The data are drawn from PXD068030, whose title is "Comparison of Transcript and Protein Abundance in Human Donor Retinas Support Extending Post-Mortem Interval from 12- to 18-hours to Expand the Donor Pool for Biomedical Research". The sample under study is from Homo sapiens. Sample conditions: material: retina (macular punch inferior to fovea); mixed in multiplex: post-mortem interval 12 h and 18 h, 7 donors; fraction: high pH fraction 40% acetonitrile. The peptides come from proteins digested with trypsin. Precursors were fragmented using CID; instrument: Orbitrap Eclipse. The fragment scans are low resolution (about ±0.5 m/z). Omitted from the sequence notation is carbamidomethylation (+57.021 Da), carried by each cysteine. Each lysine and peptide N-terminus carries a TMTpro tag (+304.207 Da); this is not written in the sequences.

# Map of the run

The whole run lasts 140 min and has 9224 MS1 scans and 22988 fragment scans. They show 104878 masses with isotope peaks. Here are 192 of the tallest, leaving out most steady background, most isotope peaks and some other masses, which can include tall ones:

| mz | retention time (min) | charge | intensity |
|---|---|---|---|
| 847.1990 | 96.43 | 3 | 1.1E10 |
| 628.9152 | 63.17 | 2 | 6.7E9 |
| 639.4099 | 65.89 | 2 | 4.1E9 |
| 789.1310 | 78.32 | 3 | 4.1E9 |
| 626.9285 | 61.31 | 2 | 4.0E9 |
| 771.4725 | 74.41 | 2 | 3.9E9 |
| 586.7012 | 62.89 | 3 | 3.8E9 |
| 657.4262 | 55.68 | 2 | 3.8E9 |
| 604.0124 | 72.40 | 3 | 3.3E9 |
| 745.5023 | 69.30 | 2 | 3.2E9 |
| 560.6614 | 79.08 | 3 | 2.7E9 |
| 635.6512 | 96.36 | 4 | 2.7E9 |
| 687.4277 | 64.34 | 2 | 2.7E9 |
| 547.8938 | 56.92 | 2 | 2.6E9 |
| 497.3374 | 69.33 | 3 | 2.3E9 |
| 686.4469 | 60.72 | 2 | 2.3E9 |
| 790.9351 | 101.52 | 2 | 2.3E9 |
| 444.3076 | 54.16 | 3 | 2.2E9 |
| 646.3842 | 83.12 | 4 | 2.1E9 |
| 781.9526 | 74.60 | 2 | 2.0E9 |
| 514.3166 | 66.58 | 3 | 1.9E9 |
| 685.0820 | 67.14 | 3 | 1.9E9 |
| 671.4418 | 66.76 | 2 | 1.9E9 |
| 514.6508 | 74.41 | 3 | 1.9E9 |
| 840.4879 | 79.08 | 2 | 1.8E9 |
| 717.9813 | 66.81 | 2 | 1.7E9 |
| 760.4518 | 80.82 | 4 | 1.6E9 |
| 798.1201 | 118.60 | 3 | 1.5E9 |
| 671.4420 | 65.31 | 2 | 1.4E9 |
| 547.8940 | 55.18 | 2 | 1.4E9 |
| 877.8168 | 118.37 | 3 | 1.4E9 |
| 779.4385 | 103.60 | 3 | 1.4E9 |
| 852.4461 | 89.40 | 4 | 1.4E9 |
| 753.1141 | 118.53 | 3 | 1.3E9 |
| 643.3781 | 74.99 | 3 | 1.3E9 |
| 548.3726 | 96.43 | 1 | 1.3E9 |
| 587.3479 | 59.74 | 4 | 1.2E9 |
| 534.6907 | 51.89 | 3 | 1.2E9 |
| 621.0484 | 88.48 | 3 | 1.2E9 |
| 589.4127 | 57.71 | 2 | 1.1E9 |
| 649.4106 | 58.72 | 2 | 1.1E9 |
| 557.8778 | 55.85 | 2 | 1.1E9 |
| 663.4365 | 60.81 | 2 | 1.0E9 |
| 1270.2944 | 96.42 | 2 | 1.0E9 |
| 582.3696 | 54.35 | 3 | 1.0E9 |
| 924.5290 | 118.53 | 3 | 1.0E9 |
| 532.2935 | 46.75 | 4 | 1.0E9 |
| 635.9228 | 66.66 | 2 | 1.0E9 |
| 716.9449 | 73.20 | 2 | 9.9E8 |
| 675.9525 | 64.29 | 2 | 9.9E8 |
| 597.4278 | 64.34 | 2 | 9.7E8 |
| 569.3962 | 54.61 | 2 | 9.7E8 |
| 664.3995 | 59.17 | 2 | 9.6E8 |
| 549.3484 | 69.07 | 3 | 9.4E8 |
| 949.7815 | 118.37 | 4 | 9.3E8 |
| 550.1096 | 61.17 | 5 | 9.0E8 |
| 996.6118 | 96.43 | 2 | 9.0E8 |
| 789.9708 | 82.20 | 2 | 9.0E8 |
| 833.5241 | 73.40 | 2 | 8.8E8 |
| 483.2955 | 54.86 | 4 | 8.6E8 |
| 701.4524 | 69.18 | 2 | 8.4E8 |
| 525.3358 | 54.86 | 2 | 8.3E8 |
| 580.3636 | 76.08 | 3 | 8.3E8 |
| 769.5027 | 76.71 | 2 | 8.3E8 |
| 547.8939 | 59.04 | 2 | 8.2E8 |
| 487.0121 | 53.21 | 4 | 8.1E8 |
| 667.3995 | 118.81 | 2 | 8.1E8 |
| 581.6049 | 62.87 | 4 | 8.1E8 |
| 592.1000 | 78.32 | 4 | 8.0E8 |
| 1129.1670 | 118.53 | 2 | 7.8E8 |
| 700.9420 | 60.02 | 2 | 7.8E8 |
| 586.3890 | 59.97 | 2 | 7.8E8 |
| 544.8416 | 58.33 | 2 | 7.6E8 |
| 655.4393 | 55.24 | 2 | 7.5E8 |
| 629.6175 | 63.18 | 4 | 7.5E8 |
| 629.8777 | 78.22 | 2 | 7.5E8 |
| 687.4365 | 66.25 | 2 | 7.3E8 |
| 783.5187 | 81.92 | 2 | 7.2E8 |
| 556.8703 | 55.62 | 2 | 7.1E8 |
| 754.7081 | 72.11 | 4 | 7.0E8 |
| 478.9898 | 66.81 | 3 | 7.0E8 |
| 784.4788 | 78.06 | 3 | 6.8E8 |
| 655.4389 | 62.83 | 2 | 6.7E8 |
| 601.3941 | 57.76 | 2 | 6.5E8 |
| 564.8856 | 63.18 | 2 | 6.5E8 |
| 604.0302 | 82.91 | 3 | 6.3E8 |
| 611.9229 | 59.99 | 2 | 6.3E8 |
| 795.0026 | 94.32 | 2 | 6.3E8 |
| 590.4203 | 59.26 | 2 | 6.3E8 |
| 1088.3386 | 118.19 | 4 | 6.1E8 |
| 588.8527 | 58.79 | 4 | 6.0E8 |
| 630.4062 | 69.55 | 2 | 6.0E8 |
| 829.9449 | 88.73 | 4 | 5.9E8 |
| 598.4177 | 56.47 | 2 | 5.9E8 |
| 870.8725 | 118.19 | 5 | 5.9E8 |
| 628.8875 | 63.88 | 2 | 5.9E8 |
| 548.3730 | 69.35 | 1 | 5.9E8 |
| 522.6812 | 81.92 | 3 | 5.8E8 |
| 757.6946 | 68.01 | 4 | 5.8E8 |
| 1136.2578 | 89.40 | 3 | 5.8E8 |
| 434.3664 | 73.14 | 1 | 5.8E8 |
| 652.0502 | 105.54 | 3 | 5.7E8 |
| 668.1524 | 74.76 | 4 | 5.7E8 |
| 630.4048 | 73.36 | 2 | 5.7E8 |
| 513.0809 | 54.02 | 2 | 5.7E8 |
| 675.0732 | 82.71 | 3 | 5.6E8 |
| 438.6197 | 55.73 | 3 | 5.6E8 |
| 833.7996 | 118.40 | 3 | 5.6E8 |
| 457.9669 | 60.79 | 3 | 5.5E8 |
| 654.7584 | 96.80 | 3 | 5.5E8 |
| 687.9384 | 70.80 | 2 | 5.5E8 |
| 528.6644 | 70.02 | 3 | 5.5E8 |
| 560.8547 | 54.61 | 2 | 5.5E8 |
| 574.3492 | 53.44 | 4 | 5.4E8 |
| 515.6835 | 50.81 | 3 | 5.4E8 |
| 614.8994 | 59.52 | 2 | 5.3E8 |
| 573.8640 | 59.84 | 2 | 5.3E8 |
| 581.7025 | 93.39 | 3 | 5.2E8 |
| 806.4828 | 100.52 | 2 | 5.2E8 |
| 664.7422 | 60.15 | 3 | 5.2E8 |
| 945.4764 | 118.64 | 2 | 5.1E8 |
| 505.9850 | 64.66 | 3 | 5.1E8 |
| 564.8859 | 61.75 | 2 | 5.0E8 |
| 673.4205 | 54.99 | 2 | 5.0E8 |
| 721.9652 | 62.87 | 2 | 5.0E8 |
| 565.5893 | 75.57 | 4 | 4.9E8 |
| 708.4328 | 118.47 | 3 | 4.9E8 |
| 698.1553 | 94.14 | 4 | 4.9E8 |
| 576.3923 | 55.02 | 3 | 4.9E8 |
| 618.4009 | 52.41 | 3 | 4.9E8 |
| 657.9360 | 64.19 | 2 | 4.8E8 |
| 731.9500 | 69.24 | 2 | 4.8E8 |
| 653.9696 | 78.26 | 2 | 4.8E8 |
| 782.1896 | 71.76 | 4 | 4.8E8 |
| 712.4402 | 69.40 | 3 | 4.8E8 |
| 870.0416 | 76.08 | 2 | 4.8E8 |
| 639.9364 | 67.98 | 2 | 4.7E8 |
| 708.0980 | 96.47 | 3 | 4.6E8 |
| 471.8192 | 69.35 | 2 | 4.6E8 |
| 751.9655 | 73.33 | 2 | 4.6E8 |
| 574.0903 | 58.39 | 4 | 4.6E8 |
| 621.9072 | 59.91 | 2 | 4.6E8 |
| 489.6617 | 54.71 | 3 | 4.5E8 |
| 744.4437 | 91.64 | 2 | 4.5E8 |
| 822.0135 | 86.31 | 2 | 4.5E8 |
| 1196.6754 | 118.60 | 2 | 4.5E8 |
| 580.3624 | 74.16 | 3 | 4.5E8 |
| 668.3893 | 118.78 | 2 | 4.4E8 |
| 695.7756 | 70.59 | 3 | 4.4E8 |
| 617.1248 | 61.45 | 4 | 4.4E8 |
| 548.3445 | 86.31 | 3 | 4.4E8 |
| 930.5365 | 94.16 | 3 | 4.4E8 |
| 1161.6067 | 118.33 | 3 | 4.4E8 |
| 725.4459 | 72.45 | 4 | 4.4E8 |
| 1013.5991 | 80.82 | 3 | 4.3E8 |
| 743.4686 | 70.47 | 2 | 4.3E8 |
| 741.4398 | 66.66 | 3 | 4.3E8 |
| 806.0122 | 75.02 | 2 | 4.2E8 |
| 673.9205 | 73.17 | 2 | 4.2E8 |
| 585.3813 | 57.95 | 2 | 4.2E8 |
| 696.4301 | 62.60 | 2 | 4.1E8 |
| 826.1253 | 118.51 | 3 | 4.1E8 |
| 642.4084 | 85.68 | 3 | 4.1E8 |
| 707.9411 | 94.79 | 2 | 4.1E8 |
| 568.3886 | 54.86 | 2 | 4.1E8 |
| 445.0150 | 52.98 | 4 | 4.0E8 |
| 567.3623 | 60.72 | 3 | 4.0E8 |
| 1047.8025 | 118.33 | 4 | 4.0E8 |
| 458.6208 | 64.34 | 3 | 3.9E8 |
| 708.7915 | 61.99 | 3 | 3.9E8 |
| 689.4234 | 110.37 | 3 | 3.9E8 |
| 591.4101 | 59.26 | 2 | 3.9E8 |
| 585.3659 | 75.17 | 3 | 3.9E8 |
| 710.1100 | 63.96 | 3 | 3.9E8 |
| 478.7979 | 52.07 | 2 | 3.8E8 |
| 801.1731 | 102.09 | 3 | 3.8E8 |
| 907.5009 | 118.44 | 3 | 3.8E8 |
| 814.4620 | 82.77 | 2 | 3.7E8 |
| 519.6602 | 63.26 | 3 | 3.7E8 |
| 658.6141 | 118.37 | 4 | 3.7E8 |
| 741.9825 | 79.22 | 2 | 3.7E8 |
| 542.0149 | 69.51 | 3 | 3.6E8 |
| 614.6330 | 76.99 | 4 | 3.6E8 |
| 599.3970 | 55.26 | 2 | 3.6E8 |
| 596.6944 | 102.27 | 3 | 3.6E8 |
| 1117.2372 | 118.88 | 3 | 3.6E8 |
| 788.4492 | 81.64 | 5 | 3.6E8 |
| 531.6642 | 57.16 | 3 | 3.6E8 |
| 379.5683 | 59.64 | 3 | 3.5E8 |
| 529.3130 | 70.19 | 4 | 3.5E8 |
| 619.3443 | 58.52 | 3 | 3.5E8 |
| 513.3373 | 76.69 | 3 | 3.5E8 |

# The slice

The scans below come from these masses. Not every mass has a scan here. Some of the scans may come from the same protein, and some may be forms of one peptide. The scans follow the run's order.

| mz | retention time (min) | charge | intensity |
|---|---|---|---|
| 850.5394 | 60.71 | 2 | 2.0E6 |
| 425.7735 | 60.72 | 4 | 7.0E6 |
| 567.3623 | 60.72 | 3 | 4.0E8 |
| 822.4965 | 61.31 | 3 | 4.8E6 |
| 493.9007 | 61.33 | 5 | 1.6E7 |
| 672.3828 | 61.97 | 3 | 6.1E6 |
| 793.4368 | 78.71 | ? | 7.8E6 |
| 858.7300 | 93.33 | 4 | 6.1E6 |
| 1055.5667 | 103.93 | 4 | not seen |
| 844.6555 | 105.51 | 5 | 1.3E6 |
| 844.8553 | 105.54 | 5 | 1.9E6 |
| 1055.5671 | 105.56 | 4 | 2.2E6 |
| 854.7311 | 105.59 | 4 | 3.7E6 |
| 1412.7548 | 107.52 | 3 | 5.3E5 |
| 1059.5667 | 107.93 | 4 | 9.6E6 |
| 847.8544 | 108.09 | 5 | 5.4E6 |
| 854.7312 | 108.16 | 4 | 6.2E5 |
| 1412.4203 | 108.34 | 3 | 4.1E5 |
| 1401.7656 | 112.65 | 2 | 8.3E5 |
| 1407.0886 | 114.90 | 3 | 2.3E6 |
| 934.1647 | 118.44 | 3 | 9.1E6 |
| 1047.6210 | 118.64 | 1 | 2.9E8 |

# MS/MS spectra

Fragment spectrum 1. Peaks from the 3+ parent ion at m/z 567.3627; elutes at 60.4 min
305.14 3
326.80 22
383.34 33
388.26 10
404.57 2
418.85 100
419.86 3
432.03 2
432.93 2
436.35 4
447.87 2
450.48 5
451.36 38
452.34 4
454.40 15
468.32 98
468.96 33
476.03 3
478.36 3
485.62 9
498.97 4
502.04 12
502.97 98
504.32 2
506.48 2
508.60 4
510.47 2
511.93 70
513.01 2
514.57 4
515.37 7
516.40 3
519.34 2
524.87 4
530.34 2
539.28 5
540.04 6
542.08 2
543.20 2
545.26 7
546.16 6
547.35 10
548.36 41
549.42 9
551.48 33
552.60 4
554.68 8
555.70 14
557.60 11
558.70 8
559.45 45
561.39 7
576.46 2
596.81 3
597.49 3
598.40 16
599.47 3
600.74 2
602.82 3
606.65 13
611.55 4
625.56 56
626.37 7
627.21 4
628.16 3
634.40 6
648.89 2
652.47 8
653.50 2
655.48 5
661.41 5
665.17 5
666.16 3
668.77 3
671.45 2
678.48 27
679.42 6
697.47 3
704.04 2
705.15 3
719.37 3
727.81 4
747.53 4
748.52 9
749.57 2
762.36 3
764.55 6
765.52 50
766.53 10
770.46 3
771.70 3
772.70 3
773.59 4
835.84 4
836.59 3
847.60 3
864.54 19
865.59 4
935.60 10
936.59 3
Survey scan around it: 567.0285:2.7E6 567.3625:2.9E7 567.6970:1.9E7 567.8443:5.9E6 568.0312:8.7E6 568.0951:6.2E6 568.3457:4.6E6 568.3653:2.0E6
Fragment assignments: 451.36 y1; 678.48 y3; 864.54 y5; 515.37 b2; 652.47 b3; 326.80 b3++; 836.59 b5; 418.85 b5++; 511.93 b7++; 625.56 b9++; 547.35 y2-H2O; 548.36 y2-NH3; 634.40 b3-H2O; 502.97 b7-H2O++; 559.45 b8-H2O++; 383.34 b4++ or y4++; 468.32 y6++ or b6++; 748.52 y4-NH3 or b4-NH3; 765.52 y4 or b4; 935.60 y6 or b6; 452.34 y1 13C; 549.42 y2-NH3 13C; 653.50 b3 13C; 679.42 y3 13C; 865.59 y5 13C
Suggested sequence: PLHLAVSLNK
Conf.: near certain, 98%
Source protein: S-arrestin (SAG, P10523)

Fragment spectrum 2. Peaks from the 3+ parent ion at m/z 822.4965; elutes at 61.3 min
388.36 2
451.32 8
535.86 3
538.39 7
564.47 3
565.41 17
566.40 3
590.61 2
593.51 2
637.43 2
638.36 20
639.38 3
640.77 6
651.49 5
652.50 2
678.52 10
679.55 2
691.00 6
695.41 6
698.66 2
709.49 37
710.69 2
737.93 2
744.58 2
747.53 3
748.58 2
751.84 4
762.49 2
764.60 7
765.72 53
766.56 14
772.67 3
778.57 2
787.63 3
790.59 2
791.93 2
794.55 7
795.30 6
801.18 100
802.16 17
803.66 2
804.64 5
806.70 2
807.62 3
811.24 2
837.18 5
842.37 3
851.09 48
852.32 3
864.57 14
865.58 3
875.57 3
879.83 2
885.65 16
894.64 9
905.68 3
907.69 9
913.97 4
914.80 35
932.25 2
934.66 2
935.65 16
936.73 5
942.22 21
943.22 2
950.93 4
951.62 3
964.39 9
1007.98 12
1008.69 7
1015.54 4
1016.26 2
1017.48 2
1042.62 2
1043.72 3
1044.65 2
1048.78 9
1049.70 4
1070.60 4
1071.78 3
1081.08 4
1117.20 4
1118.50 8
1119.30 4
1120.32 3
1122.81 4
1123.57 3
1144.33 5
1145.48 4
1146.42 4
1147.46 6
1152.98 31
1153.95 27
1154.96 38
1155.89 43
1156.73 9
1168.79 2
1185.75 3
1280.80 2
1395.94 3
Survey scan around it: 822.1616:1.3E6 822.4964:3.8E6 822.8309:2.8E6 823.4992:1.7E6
Against scan 1, the neutral mass is about 765.40 Da heavier. Recurring here: scan 1's y1, y3 and y5. Shifted by that mass, divided by the ion's charge: that scan's b2 to 1280.80 (b6 here), b3++ to 709.49 (b7++ here), b5++ to 801.18 (b9++ here), b7++ to 894.64 (b11++ here), b9++ to 1007.98 (b13++ here).
Fragment assignments: 451.32 y1; 565.41 y2; 678.52 y3; 864.57 y5; 935.65 y6; 1048.78 y7; 1185.75 y8; 593.51 y8++; 1395.94 y10; 698.66 y10++; 914.80 y11++; 638.36 b3; 1070.60 b4; 1280.80 b6; 709.49 b7++; 801.18 b9++; 851.09 b10++; 894.64 b11++; 1007.98 b13++; 747.53 y4-H2O; 885.65 b11-H2O++; 942.22 b12-H2O++; 765.72 y4 or b8++; 566.40 y2 13C; 639.38 b3 13C; 679.55 y3 13C; 865.58 y5 13C; 936.73 y6 13C; 1049.70 y7 13C; 1071.78 b4 13C
Suggested sequence: MSDKPLHLAVSLNK
Conf.: near certain, 99%
Source protein: S-arrestin (SAG, P10523)

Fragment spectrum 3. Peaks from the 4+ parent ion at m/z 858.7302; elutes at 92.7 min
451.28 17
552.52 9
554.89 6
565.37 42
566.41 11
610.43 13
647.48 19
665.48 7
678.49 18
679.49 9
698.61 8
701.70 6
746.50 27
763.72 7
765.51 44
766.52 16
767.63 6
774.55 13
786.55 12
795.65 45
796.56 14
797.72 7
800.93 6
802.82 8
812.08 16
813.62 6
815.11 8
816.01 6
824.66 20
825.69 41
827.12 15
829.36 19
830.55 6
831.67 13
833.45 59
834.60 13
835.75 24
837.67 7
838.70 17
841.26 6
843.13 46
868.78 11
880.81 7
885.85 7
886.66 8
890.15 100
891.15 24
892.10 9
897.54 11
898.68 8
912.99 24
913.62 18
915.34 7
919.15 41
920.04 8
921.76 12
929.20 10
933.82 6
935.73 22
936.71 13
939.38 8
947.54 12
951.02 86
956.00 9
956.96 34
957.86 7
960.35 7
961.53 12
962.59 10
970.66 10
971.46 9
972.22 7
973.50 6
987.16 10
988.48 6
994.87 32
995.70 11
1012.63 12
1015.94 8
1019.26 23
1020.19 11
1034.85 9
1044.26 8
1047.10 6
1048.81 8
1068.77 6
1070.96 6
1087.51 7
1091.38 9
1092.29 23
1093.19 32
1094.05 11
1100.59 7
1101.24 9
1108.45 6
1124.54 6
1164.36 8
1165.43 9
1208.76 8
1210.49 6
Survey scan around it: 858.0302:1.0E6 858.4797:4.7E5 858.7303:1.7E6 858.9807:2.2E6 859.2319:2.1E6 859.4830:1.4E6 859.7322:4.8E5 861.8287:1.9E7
Relative to scan 2, the neutral mass is about 966.42 Da heavier. The peaks in common include scan 2's y1, y2, y3, y6 and y7.
Fragment assignments: 451.28 y1; 565.37 y2; 678.49 y3; 765.51 y4; 935.73 y6; 1048.81 y7; 1015.94 y13++; 647.48 b4; 833.45 b5; 961.53 b6; 1019.26 b12++; 795.65 b15+++; 890.15 b18+++; 919.15 b19+++; 956.96 b20+++; 994.87 b21+++; 566.41 y2 13C; 679.49 y3 13C; 766.52 y4 13C; 834.60 b5 13C; 936.71 y6 13C
Suggested sequence: AEAAWQFFM[Oxidation]SDKPLHLAVSLNK
Conf.: near certain, 99%
Source protein: S-arrestin (SAG, P10523)

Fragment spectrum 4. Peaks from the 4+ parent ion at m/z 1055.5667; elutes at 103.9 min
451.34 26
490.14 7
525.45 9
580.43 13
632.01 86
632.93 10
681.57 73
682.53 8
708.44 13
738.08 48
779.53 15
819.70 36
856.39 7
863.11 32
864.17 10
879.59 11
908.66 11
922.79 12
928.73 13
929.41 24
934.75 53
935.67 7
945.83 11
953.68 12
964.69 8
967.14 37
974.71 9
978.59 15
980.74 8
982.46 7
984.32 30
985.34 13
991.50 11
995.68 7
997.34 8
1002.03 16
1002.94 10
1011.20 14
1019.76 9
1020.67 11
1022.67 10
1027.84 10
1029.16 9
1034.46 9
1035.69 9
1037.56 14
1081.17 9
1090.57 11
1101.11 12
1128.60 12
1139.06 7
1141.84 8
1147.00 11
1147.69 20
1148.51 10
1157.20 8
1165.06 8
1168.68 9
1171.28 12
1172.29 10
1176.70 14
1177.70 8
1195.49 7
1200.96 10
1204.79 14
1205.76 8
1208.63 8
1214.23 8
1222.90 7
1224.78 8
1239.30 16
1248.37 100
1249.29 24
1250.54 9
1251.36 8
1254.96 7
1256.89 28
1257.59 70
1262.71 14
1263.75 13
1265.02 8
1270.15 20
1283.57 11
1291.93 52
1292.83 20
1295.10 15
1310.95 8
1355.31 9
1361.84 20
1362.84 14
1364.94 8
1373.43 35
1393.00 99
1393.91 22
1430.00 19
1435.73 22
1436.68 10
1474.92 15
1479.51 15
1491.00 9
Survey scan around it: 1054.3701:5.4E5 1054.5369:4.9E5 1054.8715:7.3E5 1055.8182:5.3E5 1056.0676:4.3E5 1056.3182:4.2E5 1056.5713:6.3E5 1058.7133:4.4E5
Fragment assignments: 451.34 y1; 580.43 y2; 708.44 y3; 779.53 y4; 908.66 y5; 1037.56 y6; 1168.68 y7; 1435.73 y10; 934.75 y11++; 984.32 y12++; 1204.79 y15++; 1248.37 y16++; 1291.93 y17++; 1373.43 y18++; 1430.00 y19++; 1479.51 y20++; 879.59 b5; 978.59 b6; 1262.71 b9; 632.01 b9++; 1361.84 b10; 681.57 b10++; 1474.92 b11; 738.08 b11++; 819.70 b12++; 863.11 b13++; 1176.70 b18++; 1393.00 b19++; 1491.00 b21++; 1263.75 b9 13C; 1362.84 b10 13C; 1436.68 y10 13C
Suggested sequence: AFVEQVANVVLYSSDYYVKPVAMEEAQEK
Conf.: near certain, 99%
Source protein: S-arrestin (SAG, P10523)

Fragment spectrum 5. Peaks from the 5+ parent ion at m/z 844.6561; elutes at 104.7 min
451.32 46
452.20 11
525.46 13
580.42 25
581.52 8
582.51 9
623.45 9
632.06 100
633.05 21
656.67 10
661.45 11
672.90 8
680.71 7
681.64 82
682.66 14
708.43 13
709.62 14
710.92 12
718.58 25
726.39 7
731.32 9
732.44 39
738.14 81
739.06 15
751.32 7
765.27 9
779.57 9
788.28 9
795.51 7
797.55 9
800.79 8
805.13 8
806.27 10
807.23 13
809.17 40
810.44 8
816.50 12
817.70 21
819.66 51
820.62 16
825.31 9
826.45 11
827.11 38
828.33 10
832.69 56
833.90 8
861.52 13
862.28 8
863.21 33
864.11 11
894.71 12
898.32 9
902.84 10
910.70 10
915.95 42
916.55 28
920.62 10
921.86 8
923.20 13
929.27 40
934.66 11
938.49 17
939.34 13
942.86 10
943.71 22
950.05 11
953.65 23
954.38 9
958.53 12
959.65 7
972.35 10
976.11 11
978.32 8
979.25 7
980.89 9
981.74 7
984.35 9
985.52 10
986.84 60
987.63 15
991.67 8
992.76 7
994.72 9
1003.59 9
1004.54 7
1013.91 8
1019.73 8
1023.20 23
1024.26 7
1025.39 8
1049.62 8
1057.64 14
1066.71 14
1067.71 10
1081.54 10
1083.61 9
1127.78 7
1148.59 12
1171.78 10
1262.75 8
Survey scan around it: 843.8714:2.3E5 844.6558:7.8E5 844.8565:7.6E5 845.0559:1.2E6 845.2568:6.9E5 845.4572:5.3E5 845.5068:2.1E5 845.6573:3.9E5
Same neutral mass as scan 4, in a different charge state. Shared peaks include scan 4's b10++, b11++, b12++, b13++, y1, y2, y3 and y4.
Fragment assignments: 451.32 y1; 580.42 y2; 708.43 y3; 779.57 y4; 832.69 y16+++; 915.95 y18+++; 986.84 y20+++; 751.32 b4; 1049.62 b7; 1262.75 b9; 632.06 b9++; 681.64 b10++; 738.14 b11++; 819.66 b12++; 863.21 b13++; 861.52 b5-H2O or y17+++; 452.20 y1 13C; 581.52 y2 13C
Suggested sequence: AFVEQVANVVLYSSDYYVKPVAMEEAQEK
Conf.: near certain, 99%
Source protein: S-arrestin (SAG, P10523)

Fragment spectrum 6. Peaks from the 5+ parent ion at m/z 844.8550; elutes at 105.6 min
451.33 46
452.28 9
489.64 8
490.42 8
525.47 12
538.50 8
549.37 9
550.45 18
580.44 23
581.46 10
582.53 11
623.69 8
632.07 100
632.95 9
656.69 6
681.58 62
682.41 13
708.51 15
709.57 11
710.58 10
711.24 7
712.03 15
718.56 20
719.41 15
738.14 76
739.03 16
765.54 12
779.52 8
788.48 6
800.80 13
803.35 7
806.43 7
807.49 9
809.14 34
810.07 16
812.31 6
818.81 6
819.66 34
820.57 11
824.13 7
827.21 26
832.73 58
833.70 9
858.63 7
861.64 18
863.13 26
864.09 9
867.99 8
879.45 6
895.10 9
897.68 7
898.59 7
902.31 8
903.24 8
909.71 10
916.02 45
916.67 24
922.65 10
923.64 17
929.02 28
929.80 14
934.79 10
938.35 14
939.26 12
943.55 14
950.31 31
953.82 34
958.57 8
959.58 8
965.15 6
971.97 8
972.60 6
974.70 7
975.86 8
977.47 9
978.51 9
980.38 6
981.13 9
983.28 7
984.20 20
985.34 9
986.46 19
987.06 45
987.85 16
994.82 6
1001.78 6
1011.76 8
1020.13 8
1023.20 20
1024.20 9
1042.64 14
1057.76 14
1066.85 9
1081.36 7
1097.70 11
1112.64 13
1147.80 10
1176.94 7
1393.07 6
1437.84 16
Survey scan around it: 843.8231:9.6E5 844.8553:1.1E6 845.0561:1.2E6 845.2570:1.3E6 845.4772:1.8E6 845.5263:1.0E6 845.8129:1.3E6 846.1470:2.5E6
Fragment assignments: 451.33 y1; 580.44 y2; 708.51 y3; 779.52 y4; 718.56 y10++; 984.20 y12++; 832.73 y16+++; 916.02 y18+++; 953.82 y19+++; 1057.76 y22+++; 1081.36 y23+++; 879.45 b5; 632.07 b9++; 681.58 b10++; 738.14 b11++; 819.66 b12++; 1393.07 b19++; 897.68 b14-H2O++; 452.28 y1 13C; 581.46 y2 13C
Suggested sequence: AFVEQVANVVLYSSDYYVKPVAMEEAQEK at M+1
Conf.: near certain, 98%
Source protein: S-arrestin (SAG, P10523)

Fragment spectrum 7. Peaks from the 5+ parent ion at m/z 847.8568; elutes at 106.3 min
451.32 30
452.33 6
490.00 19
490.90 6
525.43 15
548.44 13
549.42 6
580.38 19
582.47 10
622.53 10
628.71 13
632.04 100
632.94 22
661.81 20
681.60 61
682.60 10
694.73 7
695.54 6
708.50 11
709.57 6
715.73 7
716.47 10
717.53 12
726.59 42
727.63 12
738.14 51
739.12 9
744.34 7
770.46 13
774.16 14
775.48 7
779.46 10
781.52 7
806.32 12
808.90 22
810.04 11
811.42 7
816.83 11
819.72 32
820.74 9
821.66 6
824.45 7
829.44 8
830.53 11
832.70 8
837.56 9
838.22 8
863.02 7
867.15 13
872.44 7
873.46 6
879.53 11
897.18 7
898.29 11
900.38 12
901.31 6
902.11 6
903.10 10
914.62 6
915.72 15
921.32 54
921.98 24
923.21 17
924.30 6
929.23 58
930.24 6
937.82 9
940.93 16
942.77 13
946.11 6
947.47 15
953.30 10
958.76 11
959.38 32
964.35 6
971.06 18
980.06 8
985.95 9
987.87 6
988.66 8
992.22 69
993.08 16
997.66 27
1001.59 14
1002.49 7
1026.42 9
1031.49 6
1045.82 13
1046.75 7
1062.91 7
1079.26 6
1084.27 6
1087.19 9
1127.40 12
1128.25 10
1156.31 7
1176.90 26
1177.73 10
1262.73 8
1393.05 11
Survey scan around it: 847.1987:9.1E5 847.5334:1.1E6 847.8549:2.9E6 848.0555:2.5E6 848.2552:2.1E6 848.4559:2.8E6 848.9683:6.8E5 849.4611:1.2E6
Relative to scan 5, this peptide measures about 16.00 Da heavier. Recurring here: scan 5's b9++, b10++, b11++, b12++, y1, y2, y3 and y4. Shifted by that mass, divided by the ion's charge: scan 5's y18+++ to 921.32.
Fragment assignments: 451.32 y1; 580.38 y2; 708.50 y3; 779.46 y4; 726.59 y10++; 942.77 y11++; 921.32 y18+++; 622.53 b3; 879.53 b5; 1262.73 b9; 632.04 b9++; 681.60 b10++; 738.14 b11++; 819.72 b12++; 1045.82 b16++; 1127.40 b17++; 1176.90 b18++; 1393.05 b19++; 1031.49 b7-H2O; 992.22 y20+++ or y12++; 452.33 y1 13C; 709.57 y3 13C
Suggested sequence: AFVEQVANVVLYSSDYYVKPVAM[Oxidation]EEAQEK
Conf.: near certain, 99%
Source protein: S-arrestin (SAG, P10523)

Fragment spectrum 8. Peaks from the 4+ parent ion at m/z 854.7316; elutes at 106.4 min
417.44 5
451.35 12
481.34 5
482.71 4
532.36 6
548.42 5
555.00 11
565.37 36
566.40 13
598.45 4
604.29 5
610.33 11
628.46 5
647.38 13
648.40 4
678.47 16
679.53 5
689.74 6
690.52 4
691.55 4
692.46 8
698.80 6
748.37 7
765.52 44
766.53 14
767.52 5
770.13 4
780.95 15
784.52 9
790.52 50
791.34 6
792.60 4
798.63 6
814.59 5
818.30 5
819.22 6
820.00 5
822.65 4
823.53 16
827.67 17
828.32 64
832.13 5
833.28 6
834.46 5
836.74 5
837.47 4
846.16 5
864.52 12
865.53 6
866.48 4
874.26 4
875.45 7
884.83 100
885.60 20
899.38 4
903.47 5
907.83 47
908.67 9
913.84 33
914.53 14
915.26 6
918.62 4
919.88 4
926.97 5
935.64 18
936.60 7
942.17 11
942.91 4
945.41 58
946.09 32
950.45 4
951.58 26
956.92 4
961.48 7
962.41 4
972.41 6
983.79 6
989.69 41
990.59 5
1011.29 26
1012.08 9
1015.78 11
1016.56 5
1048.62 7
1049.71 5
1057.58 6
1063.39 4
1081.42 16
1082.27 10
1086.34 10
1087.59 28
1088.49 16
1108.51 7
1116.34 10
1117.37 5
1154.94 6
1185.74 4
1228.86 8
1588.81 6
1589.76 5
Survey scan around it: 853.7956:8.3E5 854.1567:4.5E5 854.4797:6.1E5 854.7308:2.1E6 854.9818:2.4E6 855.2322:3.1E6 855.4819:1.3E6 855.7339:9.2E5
Relative to scan 3, the neutral mass is about 15.99 Da lighter. The peaks in common include scan 3's b6, y1, y2, y3, y4, y6, y7 and y13++. Moved by the same mass, divided by the ion's charge: that scan's b12++ to 1011.29, b15+++ to 790.52, b18+++ to 884.83, b19+++ to 913.84, b20+++ to 951.58.
Fragment assignments: 451.35 y1; 565.37 y2; 678.47 y3; 765.52 y4; 864.52 y5; 935.64 y6; 1048.62 y7; 1185.74 y8; 914.53 y11++; 610.33 y11+++; 1015.78 y13++; 1081.42 y14++; 647.38 b4; 961.48 b6; 1108.51 b7; 555.00 b7++; 1588.81 b11; 1011.29 b12++; 1116.34 b14++; 790.52 b15+++; 884.83 b18+++; 913.84 b19+++; 951.58 b20+++; 989.69 b21+++; 918.62 y6-NH3; 566.40 y2 13C; 648.40 b4 13C; 679.53 y3 13C; 766.53 y4 13C; 865.53 y5 13C; 936.60 y6 13C; 962.41 b6 13C; 1049.71 y7 13C; 1589.76 b11 13C
Suggested sequence: AEAAWQFFMSDKPLHLAVSLNK
Conf.: near certain, 99%
Source protein: S-arrestin (SAG, P10523)

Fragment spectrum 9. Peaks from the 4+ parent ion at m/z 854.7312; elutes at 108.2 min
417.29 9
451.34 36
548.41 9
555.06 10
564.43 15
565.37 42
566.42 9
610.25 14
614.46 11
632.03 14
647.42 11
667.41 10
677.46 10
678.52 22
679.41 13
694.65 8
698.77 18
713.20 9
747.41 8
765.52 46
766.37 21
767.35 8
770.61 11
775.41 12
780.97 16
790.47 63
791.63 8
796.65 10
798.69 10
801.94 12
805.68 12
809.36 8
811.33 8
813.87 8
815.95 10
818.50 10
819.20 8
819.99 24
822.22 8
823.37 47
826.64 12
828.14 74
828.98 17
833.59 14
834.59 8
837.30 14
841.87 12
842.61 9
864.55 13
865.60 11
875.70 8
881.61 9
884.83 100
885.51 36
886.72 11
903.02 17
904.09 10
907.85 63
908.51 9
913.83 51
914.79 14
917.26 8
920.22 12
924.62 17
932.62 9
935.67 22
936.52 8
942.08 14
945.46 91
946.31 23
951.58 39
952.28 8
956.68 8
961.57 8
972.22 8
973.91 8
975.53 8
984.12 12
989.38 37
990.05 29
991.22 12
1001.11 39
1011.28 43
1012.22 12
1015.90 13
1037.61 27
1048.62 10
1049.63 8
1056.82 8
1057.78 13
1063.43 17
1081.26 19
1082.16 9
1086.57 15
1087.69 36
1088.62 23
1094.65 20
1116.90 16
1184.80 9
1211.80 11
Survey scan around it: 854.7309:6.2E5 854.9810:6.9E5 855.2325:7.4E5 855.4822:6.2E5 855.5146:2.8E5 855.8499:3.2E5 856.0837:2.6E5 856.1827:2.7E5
Same precursor as scan 8, but 2 min later. Recurring here: that scan's y2, y3, y4, y5, y6, y7, y13++ and y14++.
Fragment assignments: 451.34 y1; 565.37 y2; 678.52 y3; 765.52 y4; 864.55 y5; 935.67 y6; 1048.62 y7; 972.22 y12++; 1015.90 y13++; 1081.26 y14++; 647.42 b4; 961.57 b6; 1011.28 b12++; 1184.80 b15++; 790.47 b15+++; 828.14 b16+++; 884.83 b18+++; 913.83 b19+++; 951.58 b20+++; 989.38 b21+++; 548.41 a3 or y2-NH3; 566.42 y2 13C; 766.37 y4 13C; 936.52 y6 13C; 1049.63 y7 13C
Suggested sequence: AEAAWQFFMSDKPLHLAVSLNK
Conf.: near certain, 99%
Source protein: S-arrestin (SAG, P10523)

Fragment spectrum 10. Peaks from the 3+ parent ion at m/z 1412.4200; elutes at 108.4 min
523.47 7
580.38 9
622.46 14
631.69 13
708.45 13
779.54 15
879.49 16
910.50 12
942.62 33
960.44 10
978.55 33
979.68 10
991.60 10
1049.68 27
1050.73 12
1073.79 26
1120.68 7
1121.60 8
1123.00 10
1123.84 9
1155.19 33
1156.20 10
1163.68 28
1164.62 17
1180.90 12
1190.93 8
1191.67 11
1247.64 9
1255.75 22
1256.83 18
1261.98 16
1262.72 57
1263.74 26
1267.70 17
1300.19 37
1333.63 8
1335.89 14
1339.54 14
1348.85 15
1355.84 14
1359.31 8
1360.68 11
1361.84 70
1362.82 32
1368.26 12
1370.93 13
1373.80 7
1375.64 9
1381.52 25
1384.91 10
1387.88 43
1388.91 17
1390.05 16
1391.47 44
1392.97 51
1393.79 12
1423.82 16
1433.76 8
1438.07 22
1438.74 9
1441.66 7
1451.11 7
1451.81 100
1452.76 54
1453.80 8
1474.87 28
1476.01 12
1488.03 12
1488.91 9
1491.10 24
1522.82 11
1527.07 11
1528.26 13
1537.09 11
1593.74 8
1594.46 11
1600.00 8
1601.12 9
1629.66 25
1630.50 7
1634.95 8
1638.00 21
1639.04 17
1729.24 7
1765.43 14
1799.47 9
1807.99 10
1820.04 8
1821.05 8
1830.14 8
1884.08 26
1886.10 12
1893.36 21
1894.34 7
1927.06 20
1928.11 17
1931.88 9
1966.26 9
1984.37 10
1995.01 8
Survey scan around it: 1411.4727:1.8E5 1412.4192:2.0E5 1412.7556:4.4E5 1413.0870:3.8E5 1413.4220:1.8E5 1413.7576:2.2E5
The same neutral mass as scan 7, at another charge, but 2 min later. Recurring here: scan 7's b3, b5, b9, b19++, y2, y3, y4 and y11++.
Fragment assignments: 580.38 y2; 708.45 y3; 779.54 y4; 1255.75 y8; 1451.81 y10; 1884.08 y11; 942.62 y11++; 1073.79 y13++; 1155.19 y14++; 1381.52 y18++; 1438.07 y19++; 1537.09 y21++; 1593.74 y22++; 1629.66 y23++; 523.47 b2; 622.46 b3; 879.49 b5; 978.55 b6; 1049.68 b7; 1163.68 b8; 1262.72 b9; 1361.84 b10; 1474.87 b11; 1638.00 b12; 1927.06 b15; 1392.97 b19++; 1441.66 b20++; 1491.10 b21++; 1600.00 b23++; 1729.24 b25++; 1893.36 b28++; 1433.76 y10-H2O; 979.68 b6 13C; 1050.73 b7 13C; 1164.62 b8 13C; 1256.83 y8 13C; 1263.74 b9 13C; 1362.82 b10 13C; 1452.76 y10 13C; 1476.01 b11 13C; 1639.04 b12 13C; 1928.11 b15 13C
Suggested sequence: AFVEQVANVVLYSSDYYVKPVAM[Oxidation]EEAQEK
Conf.: near certain, 99%
Source protein: S-arrestin (SAG, P10523)

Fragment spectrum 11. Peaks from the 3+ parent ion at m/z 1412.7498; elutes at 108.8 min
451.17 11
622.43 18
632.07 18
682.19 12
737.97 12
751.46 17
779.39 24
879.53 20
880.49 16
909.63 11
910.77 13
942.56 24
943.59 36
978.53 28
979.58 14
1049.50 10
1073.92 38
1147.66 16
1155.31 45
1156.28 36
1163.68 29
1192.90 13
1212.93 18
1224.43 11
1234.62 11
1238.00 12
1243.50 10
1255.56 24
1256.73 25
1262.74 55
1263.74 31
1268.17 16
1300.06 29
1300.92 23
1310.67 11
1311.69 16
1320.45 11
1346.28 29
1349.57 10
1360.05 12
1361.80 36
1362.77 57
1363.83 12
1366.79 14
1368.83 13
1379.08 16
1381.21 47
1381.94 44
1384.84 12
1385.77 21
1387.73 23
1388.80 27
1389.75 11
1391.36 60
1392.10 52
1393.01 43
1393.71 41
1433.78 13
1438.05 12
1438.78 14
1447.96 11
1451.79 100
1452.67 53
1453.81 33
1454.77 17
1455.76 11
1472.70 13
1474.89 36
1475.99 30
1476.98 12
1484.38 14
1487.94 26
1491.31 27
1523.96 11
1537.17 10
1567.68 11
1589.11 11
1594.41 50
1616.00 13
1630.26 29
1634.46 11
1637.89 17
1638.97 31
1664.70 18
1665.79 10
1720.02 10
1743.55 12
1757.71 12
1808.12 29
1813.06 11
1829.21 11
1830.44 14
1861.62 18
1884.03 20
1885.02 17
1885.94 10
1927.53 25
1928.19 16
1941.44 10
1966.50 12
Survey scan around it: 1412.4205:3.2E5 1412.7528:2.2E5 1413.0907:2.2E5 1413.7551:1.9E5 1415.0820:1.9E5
Fragment assignments: nothing assigned
Suggested sequence: unassigned

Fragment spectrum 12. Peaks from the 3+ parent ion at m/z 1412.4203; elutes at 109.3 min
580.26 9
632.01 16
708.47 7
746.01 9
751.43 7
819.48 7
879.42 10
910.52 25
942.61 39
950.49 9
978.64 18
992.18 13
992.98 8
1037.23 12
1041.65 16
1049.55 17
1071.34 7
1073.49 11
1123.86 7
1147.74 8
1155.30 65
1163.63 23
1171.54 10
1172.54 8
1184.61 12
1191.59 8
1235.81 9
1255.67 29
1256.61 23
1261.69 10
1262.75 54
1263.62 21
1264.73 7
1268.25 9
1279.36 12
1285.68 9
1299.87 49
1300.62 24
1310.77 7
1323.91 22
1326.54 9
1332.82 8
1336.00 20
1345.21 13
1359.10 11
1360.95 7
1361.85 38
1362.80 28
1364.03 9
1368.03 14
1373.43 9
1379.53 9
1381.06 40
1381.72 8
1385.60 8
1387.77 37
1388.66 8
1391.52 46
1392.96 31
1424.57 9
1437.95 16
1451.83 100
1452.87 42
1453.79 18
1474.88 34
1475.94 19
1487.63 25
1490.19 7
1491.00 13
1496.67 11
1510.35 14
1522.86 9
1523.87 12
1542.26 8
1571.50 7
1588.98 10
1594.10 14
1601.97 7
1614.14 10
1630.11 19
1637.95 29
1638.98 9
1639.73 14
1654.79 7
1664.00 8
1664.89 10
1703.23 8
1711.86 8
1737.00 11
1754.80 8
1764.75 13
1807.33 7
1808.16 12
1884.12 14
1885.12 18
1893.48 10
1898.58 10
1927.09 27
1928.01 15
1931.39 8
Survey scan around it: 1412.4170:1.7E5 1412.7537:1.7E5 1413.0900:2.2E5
Same precursor as scan 10. Recurring here: scan 10's y8, y10, y11, y11++, y14++, y18++, y19++ and y22++.
Fragment assignments: 580.26 y2; 708.47 y3; 1184.61 y7; 1255.67 y8; 1451.83 y10; 1884.12 y11; 942.61 y11++; 1155.30 y14++; 1299.87 y17++; 1381.06 y18++; 1437.95 y19++; 1487.63 y20++; 1594.10 y22++; 1807.33 y26++; 751.43 b4; 879.42 b5; 978.64 b6; 1049.55 b7; 1163.63 b8; 1262.75 b9; 1361.85 b10; 1474.88 b11; 1637.95 b12; 819.48 b12++; 1927.09 b15; 1392.96 b19++; 1491.00 b21++; 1764.75 b26++; 992.18 y12++ or y20+++; 1256.61 y8 13C; 1263.62 b9 13C; 1362.80 b10 13C; 1452.87 y10 13C; 1475.94 b11 13C; 1638.98 b12 13C; 1885.12 y11 13C; 1928.01 b15 13C
Suggested sequence: AFVEQVANVVLYSSDYYVKPVAM[Oxidation]EEAQEK
Conf.: near certain, 99%
Source protein: S-arrestin (SAG, P10523)

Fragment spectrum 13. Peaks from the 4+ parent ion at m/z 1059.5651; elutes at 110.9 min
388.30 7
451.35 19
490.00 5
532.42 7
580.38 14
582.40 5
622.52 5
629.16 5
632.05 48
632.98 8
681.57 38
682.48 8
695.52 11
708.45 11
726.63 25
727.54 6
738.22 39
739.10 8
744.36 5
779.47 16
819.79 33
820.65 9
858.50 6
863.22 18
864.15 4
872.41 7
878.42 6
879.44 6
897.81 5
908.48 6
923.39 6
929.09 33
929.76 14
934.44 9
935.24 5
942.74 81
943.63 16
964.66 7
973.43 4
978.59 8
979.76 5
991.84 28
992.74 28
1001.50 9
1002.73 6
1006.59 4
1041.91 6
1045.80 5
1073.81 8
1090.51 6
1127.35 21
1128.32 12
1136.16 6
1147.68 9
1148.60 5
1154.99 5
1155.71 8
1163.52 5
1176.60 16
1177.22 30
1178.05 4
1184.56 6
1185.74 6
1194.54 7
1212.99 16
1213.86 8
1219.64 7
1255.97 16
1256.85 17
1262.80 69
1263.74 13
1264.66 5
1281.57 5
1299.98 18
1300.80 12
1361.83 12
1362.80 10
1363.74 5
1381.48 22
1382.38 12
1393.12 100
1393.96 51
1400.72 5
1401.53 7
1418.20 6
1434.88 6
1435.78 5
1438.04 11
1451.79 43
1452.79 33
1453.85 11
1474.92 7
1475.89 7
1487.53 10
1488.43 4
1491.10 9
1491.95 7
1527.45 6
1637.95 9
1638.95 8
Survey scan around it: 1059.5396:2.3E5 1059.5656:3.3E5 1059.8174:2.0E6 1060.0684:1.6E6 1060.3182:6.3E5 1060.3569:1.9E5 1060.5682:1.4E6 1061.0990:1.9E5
Same neutral mass as scan 10, at another charge, but 3 min later. Recurring here: that scan's y2, y3, y4, y10, y11++, y13++, y18++ and y19++.
Fragment assignments: 451.35 y1; 580.38 y2; 708.45 y3; 779.47 y4; 908.48 y5; 1184.56 y7; 1451.79 y10; 726.63 y10++; 942.74 y11++; 1073.81 y13++; 1212.99 y15++; 1299.98 y17++; 1381.48 y18++; 1438.04 y19++; 1487.53 y20++; 622.52 b3; 879.44 b5; 978.59 b6; 1163.52 b8; 1262.80 b9; 632.05 b9++; 1361.83 b10; 681.57 b10++; 1474.92 b11; 738.22 b11++; 1637.95 b12; 819.79 b12++; 863.22 b13++; 1045.80 b16++; 1127.35 b17++; 1176.60 b18++; 1393.12 b19++; 1491.10 b21++; 979.76 b6 13C; 1263.74 b9 13C; 1362.80 b10 13C; 1452.79 y10 13C; 1475.89 b11 13C; 1638.95 b12 13C
Suggested sequence: AFVEQVANVVLYSSDYYVKPVAM[Oxidation]EEAQEK
Conf.: near certain, 99%
Source protein: S-arrestin (SAG, P10523)

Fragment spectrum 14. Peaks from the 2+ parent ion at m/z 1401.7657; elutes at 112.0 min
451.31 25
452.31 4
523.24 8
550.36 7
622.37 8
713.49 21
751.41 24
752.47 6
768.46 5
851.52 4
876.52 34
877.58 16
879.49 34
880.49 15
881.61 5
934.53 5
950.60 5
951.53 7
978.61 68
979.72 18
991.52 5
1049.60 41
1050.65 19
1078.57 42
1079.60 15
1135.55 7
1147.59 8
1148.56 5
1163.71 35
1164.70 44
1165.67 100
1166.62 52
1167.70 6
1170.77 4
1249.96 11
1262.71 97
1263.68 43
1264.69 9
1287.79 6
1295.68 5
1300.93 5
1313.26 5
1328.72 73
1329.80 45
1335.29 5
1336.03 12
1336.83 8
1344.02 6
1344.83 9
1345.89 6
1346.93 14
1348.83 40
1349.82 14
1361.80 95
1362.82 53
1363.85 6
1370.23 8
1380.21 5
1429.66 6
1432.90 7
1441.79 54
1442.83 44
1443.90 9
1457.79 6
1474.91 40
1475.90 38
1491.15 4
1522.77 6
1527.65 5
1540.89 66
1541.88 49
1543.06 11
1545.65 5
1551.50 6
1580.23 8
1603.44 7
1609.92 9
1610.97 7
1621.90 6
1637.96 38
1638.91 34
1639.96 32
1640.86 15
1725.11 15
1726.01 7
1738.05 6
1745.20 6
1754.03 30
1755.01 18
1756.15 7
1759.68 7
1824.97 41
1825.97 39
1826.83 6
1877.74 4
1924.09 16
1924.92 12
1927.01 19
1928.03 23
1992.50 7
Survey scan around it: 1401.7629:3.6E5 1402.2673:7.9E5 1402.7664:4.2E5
Compared with scan 4, this peptide measures about 1416.72 Da lighter. Recurring here: scan 4's b5, b6, b9, b10, b11 and y1.
Fragment assignments: 451.31 y1; 550.36 y2; 713.49 y3; 876.52 y4; 991.52 y5; 1078.57 y6; 1165.67 y7; 1328.72 y8; 1441.79 y9; 1540.89 y10; 1639.96 y11; 1754.03 y12; 1824.97 y13; 1924.09 y14; 523.24 b2; 622.37 b3; 751.41 b4; 879.49 b5; 978.61 b6; 1049.60 b7; 1163.71 b8; 1262.71 b9; 1361.80 b10; 1474.91 b11; 1637.96 b12; 1725.11 b13; 1927.01 b15; 1147.59 y7-H2O; 1522.77 y10-H2O; 1621.90 y11-H2O; 1344.83 b10-NH3; 1457.79 b11-NH3; 851.52 a5; 950.60 a6; 1609.92 a12; 452.31 y1 13C; 752.47 b4 13C; 877.58 y4 13C; 880.49 b5 13C; 979.72 b6 13C; 1050.65 b7 13C; 1079.60 y6 13C; 1166.62 y7 13C; 1263.68 b9 13C; 1329.80 y8 13C; 1345.89 b10-NH3 13C; 1362.82 b10 13C; 1442.83 y9 13C; 1475.90 b11 13C; 1541.88 y10 13C; 1638.91 b12 13C; 1640.86 y11 13C; 1726.01 b13 13C; 1755.01 y12 13C; 1825.97 y13 13C; 1924.92 y14 13C; 1928.03 b15 13C
Suggested sequence: AFVEQVANVVLYSSDYYVK
Conf.: near certain, 99%
Source protein: S-arrestin (SAG, P10523)

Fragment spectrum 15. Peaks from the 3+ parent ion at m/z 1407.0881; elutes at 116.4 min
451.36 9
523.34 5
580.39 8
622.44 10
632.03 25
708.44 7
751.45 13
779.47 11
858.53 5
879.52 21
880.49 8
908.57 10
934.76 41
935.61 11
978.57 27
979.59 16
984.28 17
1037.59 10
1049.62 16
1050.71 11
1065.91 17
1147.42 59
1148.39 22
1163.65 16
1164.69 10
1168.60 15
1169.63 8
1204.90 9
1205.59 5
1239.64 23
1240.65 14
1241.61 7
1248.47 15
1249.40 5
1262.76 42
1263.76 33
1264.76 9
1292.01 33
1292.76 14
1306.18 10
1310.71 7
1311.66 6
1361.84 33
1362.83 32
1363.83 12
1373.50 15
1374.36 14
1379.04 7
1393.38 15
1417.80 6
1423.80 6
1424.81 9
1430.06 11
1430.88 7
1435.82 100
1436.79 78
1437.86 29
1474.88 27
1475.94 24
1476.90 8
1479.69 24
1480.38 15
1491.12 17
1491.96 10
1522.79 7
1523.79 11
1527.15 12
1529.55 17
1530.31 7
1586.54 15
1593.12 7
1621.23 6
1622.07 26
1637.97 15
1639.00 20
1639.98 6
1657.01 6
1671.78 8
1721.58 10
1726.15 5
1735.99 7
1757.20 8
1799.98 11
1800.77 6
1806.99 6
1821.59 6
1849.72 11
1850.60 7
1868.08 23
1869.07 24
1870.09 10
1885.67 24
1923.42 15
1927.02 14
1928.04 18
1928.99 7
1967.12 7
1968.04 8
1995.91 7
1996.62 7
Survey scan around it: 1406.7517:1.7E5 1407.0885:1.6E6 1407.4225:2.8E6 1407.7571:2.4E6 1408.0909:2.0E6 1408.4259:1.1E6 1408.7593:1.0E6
The same neutral mass as scan 5, in a different charge state, but 12 min later. The peaks in common include scan 5's b4, b7, b9, b9++, y1, y2, y3 and y4.
Fragment assignments: 451.36 y1; 580.39 y2; 708.44 y3; 779.47 y4; 908.57 y5; 1037.59 y6; 1168.60 y7; 1239.64 y8; 1435.82 y10; 1868.08 y11; 934.76 y11++; 1967.12 y12; 984.28 y12++; 1065.91 y13++; 1147.42 y14++; 1204.90 y15++; 1248.47 y16++; 1292.01 y17++; 1373.50 y18++; 1430.06 y19++; 1479.69 y20++; 523.34 b2; 622.44 b3; 751.45 b4; 879.52 b5; 978.57 b6; 1049.62 b7; 1163.65 b8; 1262.76 b9; 632.03 b9++; 1361.84 b10; 1474.88 b11; 1637.97 b12; 1927.02 b15; 1491.12 b21++; 1417.80 y10-H2O; 1726.15 y25-H2O++; 880.49 b5 13C; 979.59 b6 13C; 1050.71 b7 13C; 1164.69 b8 13C; 1169.63 y7 13C; 1240.65 y8 13C; 1263.76 b9 13C; 1362.83 b10 13C; 1436.79 y10 13C; 1475.94 b11 13C; 1869.07 y11 13C; 1928.04 b15 13C; 1968.04 y12 13C
Suggested sequence: AFVEQVANVVLYSSDYYVKPVAMEEAQEK
Conf.: near certain, 99%
Source protein: S-arrestin (SAG, P10523)

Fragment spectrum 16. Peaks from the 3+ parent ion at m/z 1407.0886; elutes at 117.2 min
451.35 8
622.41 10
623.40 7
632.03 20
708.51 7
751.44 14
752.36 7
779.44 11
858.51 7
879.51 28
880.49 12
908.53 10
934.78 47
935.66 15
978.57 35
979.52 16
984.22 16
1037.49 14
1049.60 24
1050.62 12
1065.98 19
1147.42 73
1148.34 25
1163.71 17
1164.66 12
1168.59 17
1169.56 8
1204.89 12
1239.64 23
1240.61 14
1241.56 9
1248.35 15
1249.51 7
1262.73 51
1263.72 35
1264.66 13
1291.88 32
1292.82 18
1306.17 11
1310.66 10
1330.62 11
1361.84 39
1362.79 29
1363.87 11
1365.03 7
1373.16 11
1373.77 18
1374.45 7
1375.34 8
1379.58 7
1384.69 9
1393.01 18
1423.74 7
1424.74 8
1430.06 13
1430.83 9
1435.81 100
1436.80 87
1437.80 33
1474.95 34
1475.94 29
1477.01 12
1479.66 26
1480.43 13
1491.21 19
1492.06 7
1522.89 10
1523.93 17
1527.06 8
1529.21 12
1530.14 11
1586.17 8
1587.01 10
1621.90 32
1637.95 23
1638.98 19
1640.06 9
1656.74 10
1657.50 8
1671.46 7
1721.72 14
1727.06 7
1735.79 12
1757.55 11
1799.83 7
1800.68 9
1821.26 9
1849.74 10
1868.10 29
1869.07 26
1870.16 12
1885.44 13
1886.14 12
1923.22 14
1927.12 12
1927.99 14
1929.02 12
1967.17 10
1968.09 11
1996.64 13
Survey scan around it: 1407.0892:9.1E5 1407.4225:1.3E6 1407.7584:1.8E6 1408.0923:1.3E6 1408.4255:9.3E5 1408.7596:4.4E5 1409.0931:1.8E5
The same neutral mass as scan 5, at another charge, but 12 min later. Shared peaks include that scan's b4, b7, b9, y1, y3 and y4.
Fragment assignments: 451.35 y1; 708.51 y3; 779.44 y4; 908.53 y5; 1037.49 y6; 1168.59 y7; 1239.64 y8; 1435.81 y10; 1868.10 y11; 934.78 y11++; 1967.17 y12; 984.22 y12++; 1147.42 y14++; 1204.89 y15++; 1248.35 y16++; 1291.88 y17++; 1373.16 y18++; 1430.06 y19++; 1586.17 y22++; 1799.83 y26++; 622.41 b3; 751.44 b4; 879.51 b5; 978.57 b6; 1049.60 b7; 1163.71 b8; 1262.73 b9; 1361.84 b10; 1474.95 b11; 1637.95 b12; 1927.12 b15; 1393.01 b19++; 1656.74 b24++; 752.36 b4 13C; 880.49 b5 13C; 979.52 b6 13C; 1050.62 b7 13C; 1164.66 b8 13C; 1169.56 y7 13C; 1240.61 y8 13C; 1263.72 b9 13C; 1362.79 b10 13C; 1436.80 y10 13C; 1475.94 b11 13C; 1638.98 b12 13C; 1869.07 y11 13C; 1927.99 b15 13C; 1968.09 y12 13C
Suggested sequence: AFVEQVANVVLYSSDYYVKPVAMEEAQEK
Conf.: near certain, 99%
Source protein: S-arrestin (SAG, P10523)

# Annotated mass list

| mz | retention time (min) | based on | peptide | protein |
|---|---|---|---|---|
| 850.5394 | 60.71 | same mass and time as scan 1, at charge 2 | PLHLAVSLNK | SAG |
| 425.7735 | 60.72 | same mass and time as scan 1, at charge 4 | PLHLAVSLNK | SAG |
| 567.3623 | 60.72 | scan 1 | PLHLAVSLNK | SAG |
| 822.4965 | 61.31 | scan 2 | MSDKPLHLAVSLNK | SAG |
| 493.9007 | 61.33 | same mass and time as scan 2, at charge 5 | MSDKPLHLAVSLNK | SAG |
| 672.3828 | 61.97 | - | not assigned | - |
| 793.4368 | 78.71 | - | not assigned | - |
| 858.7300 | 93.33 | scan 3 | AEAAWQFFM[Oxidation]SDKPLHLAVSLNK | SAG |
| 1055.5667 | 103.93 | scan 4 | AFVEQVANVVLYSSDYYVKPVAMEEAQEK | SAG |
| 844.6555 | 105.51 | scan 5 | AFVEQVANVVLYSSDYYVKPVAMEEAQEK | SAG |
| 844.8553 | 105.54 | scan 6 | AFVEQVANVVLYSSDYYVKPVAMEEAQEK at M+1 | SAG |
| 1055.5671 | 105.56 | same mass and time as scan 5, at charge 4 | AFVEQVANVVLYSSDYYVKPVAMEEAQEK | SAG |
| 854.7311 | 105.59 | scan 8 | AEAAWQFFMSDKPLHLAVSLNK | SAG |
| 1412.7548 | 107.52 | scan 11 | not assigned | - |
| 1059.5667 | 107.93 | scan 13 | AFVEQVANVVLYSSDYYVKPVAM[Oxidation]EEAQEK | SAG |
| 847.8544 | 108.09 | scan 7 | AFVEQVANVVLYSSDYYVKPVAM[Oxidation]EEAQEK | SAG |
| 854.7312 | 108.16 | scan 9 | AEAAWQFFMSDKPLHLAVSLNK | SAG |
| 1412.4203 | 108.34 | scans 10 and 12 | AFVEQVANVVLYSSDYYVKPVAM[Oxidation]EEAQEK | SAG |
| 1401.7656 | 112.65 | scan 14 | AFVEQVANVVLYSSDYYVK | SAG |
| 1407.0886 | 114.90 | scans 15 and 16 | AFVEQVANVVLYSSDYYVKPVAMEEAQEK | SAG |
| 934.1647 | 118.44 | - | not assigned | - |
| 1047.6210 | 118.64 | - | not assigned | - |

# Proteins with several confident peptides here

- Scans 1, 2, 3, 4, 5, 6, 7, 8, 9, 10, 12, 13, 14, 15 and 16: 5 peptides of S-arrestin (SAG, P10523). These scans cover residues 194-215 and 243-271 of its 405 residues.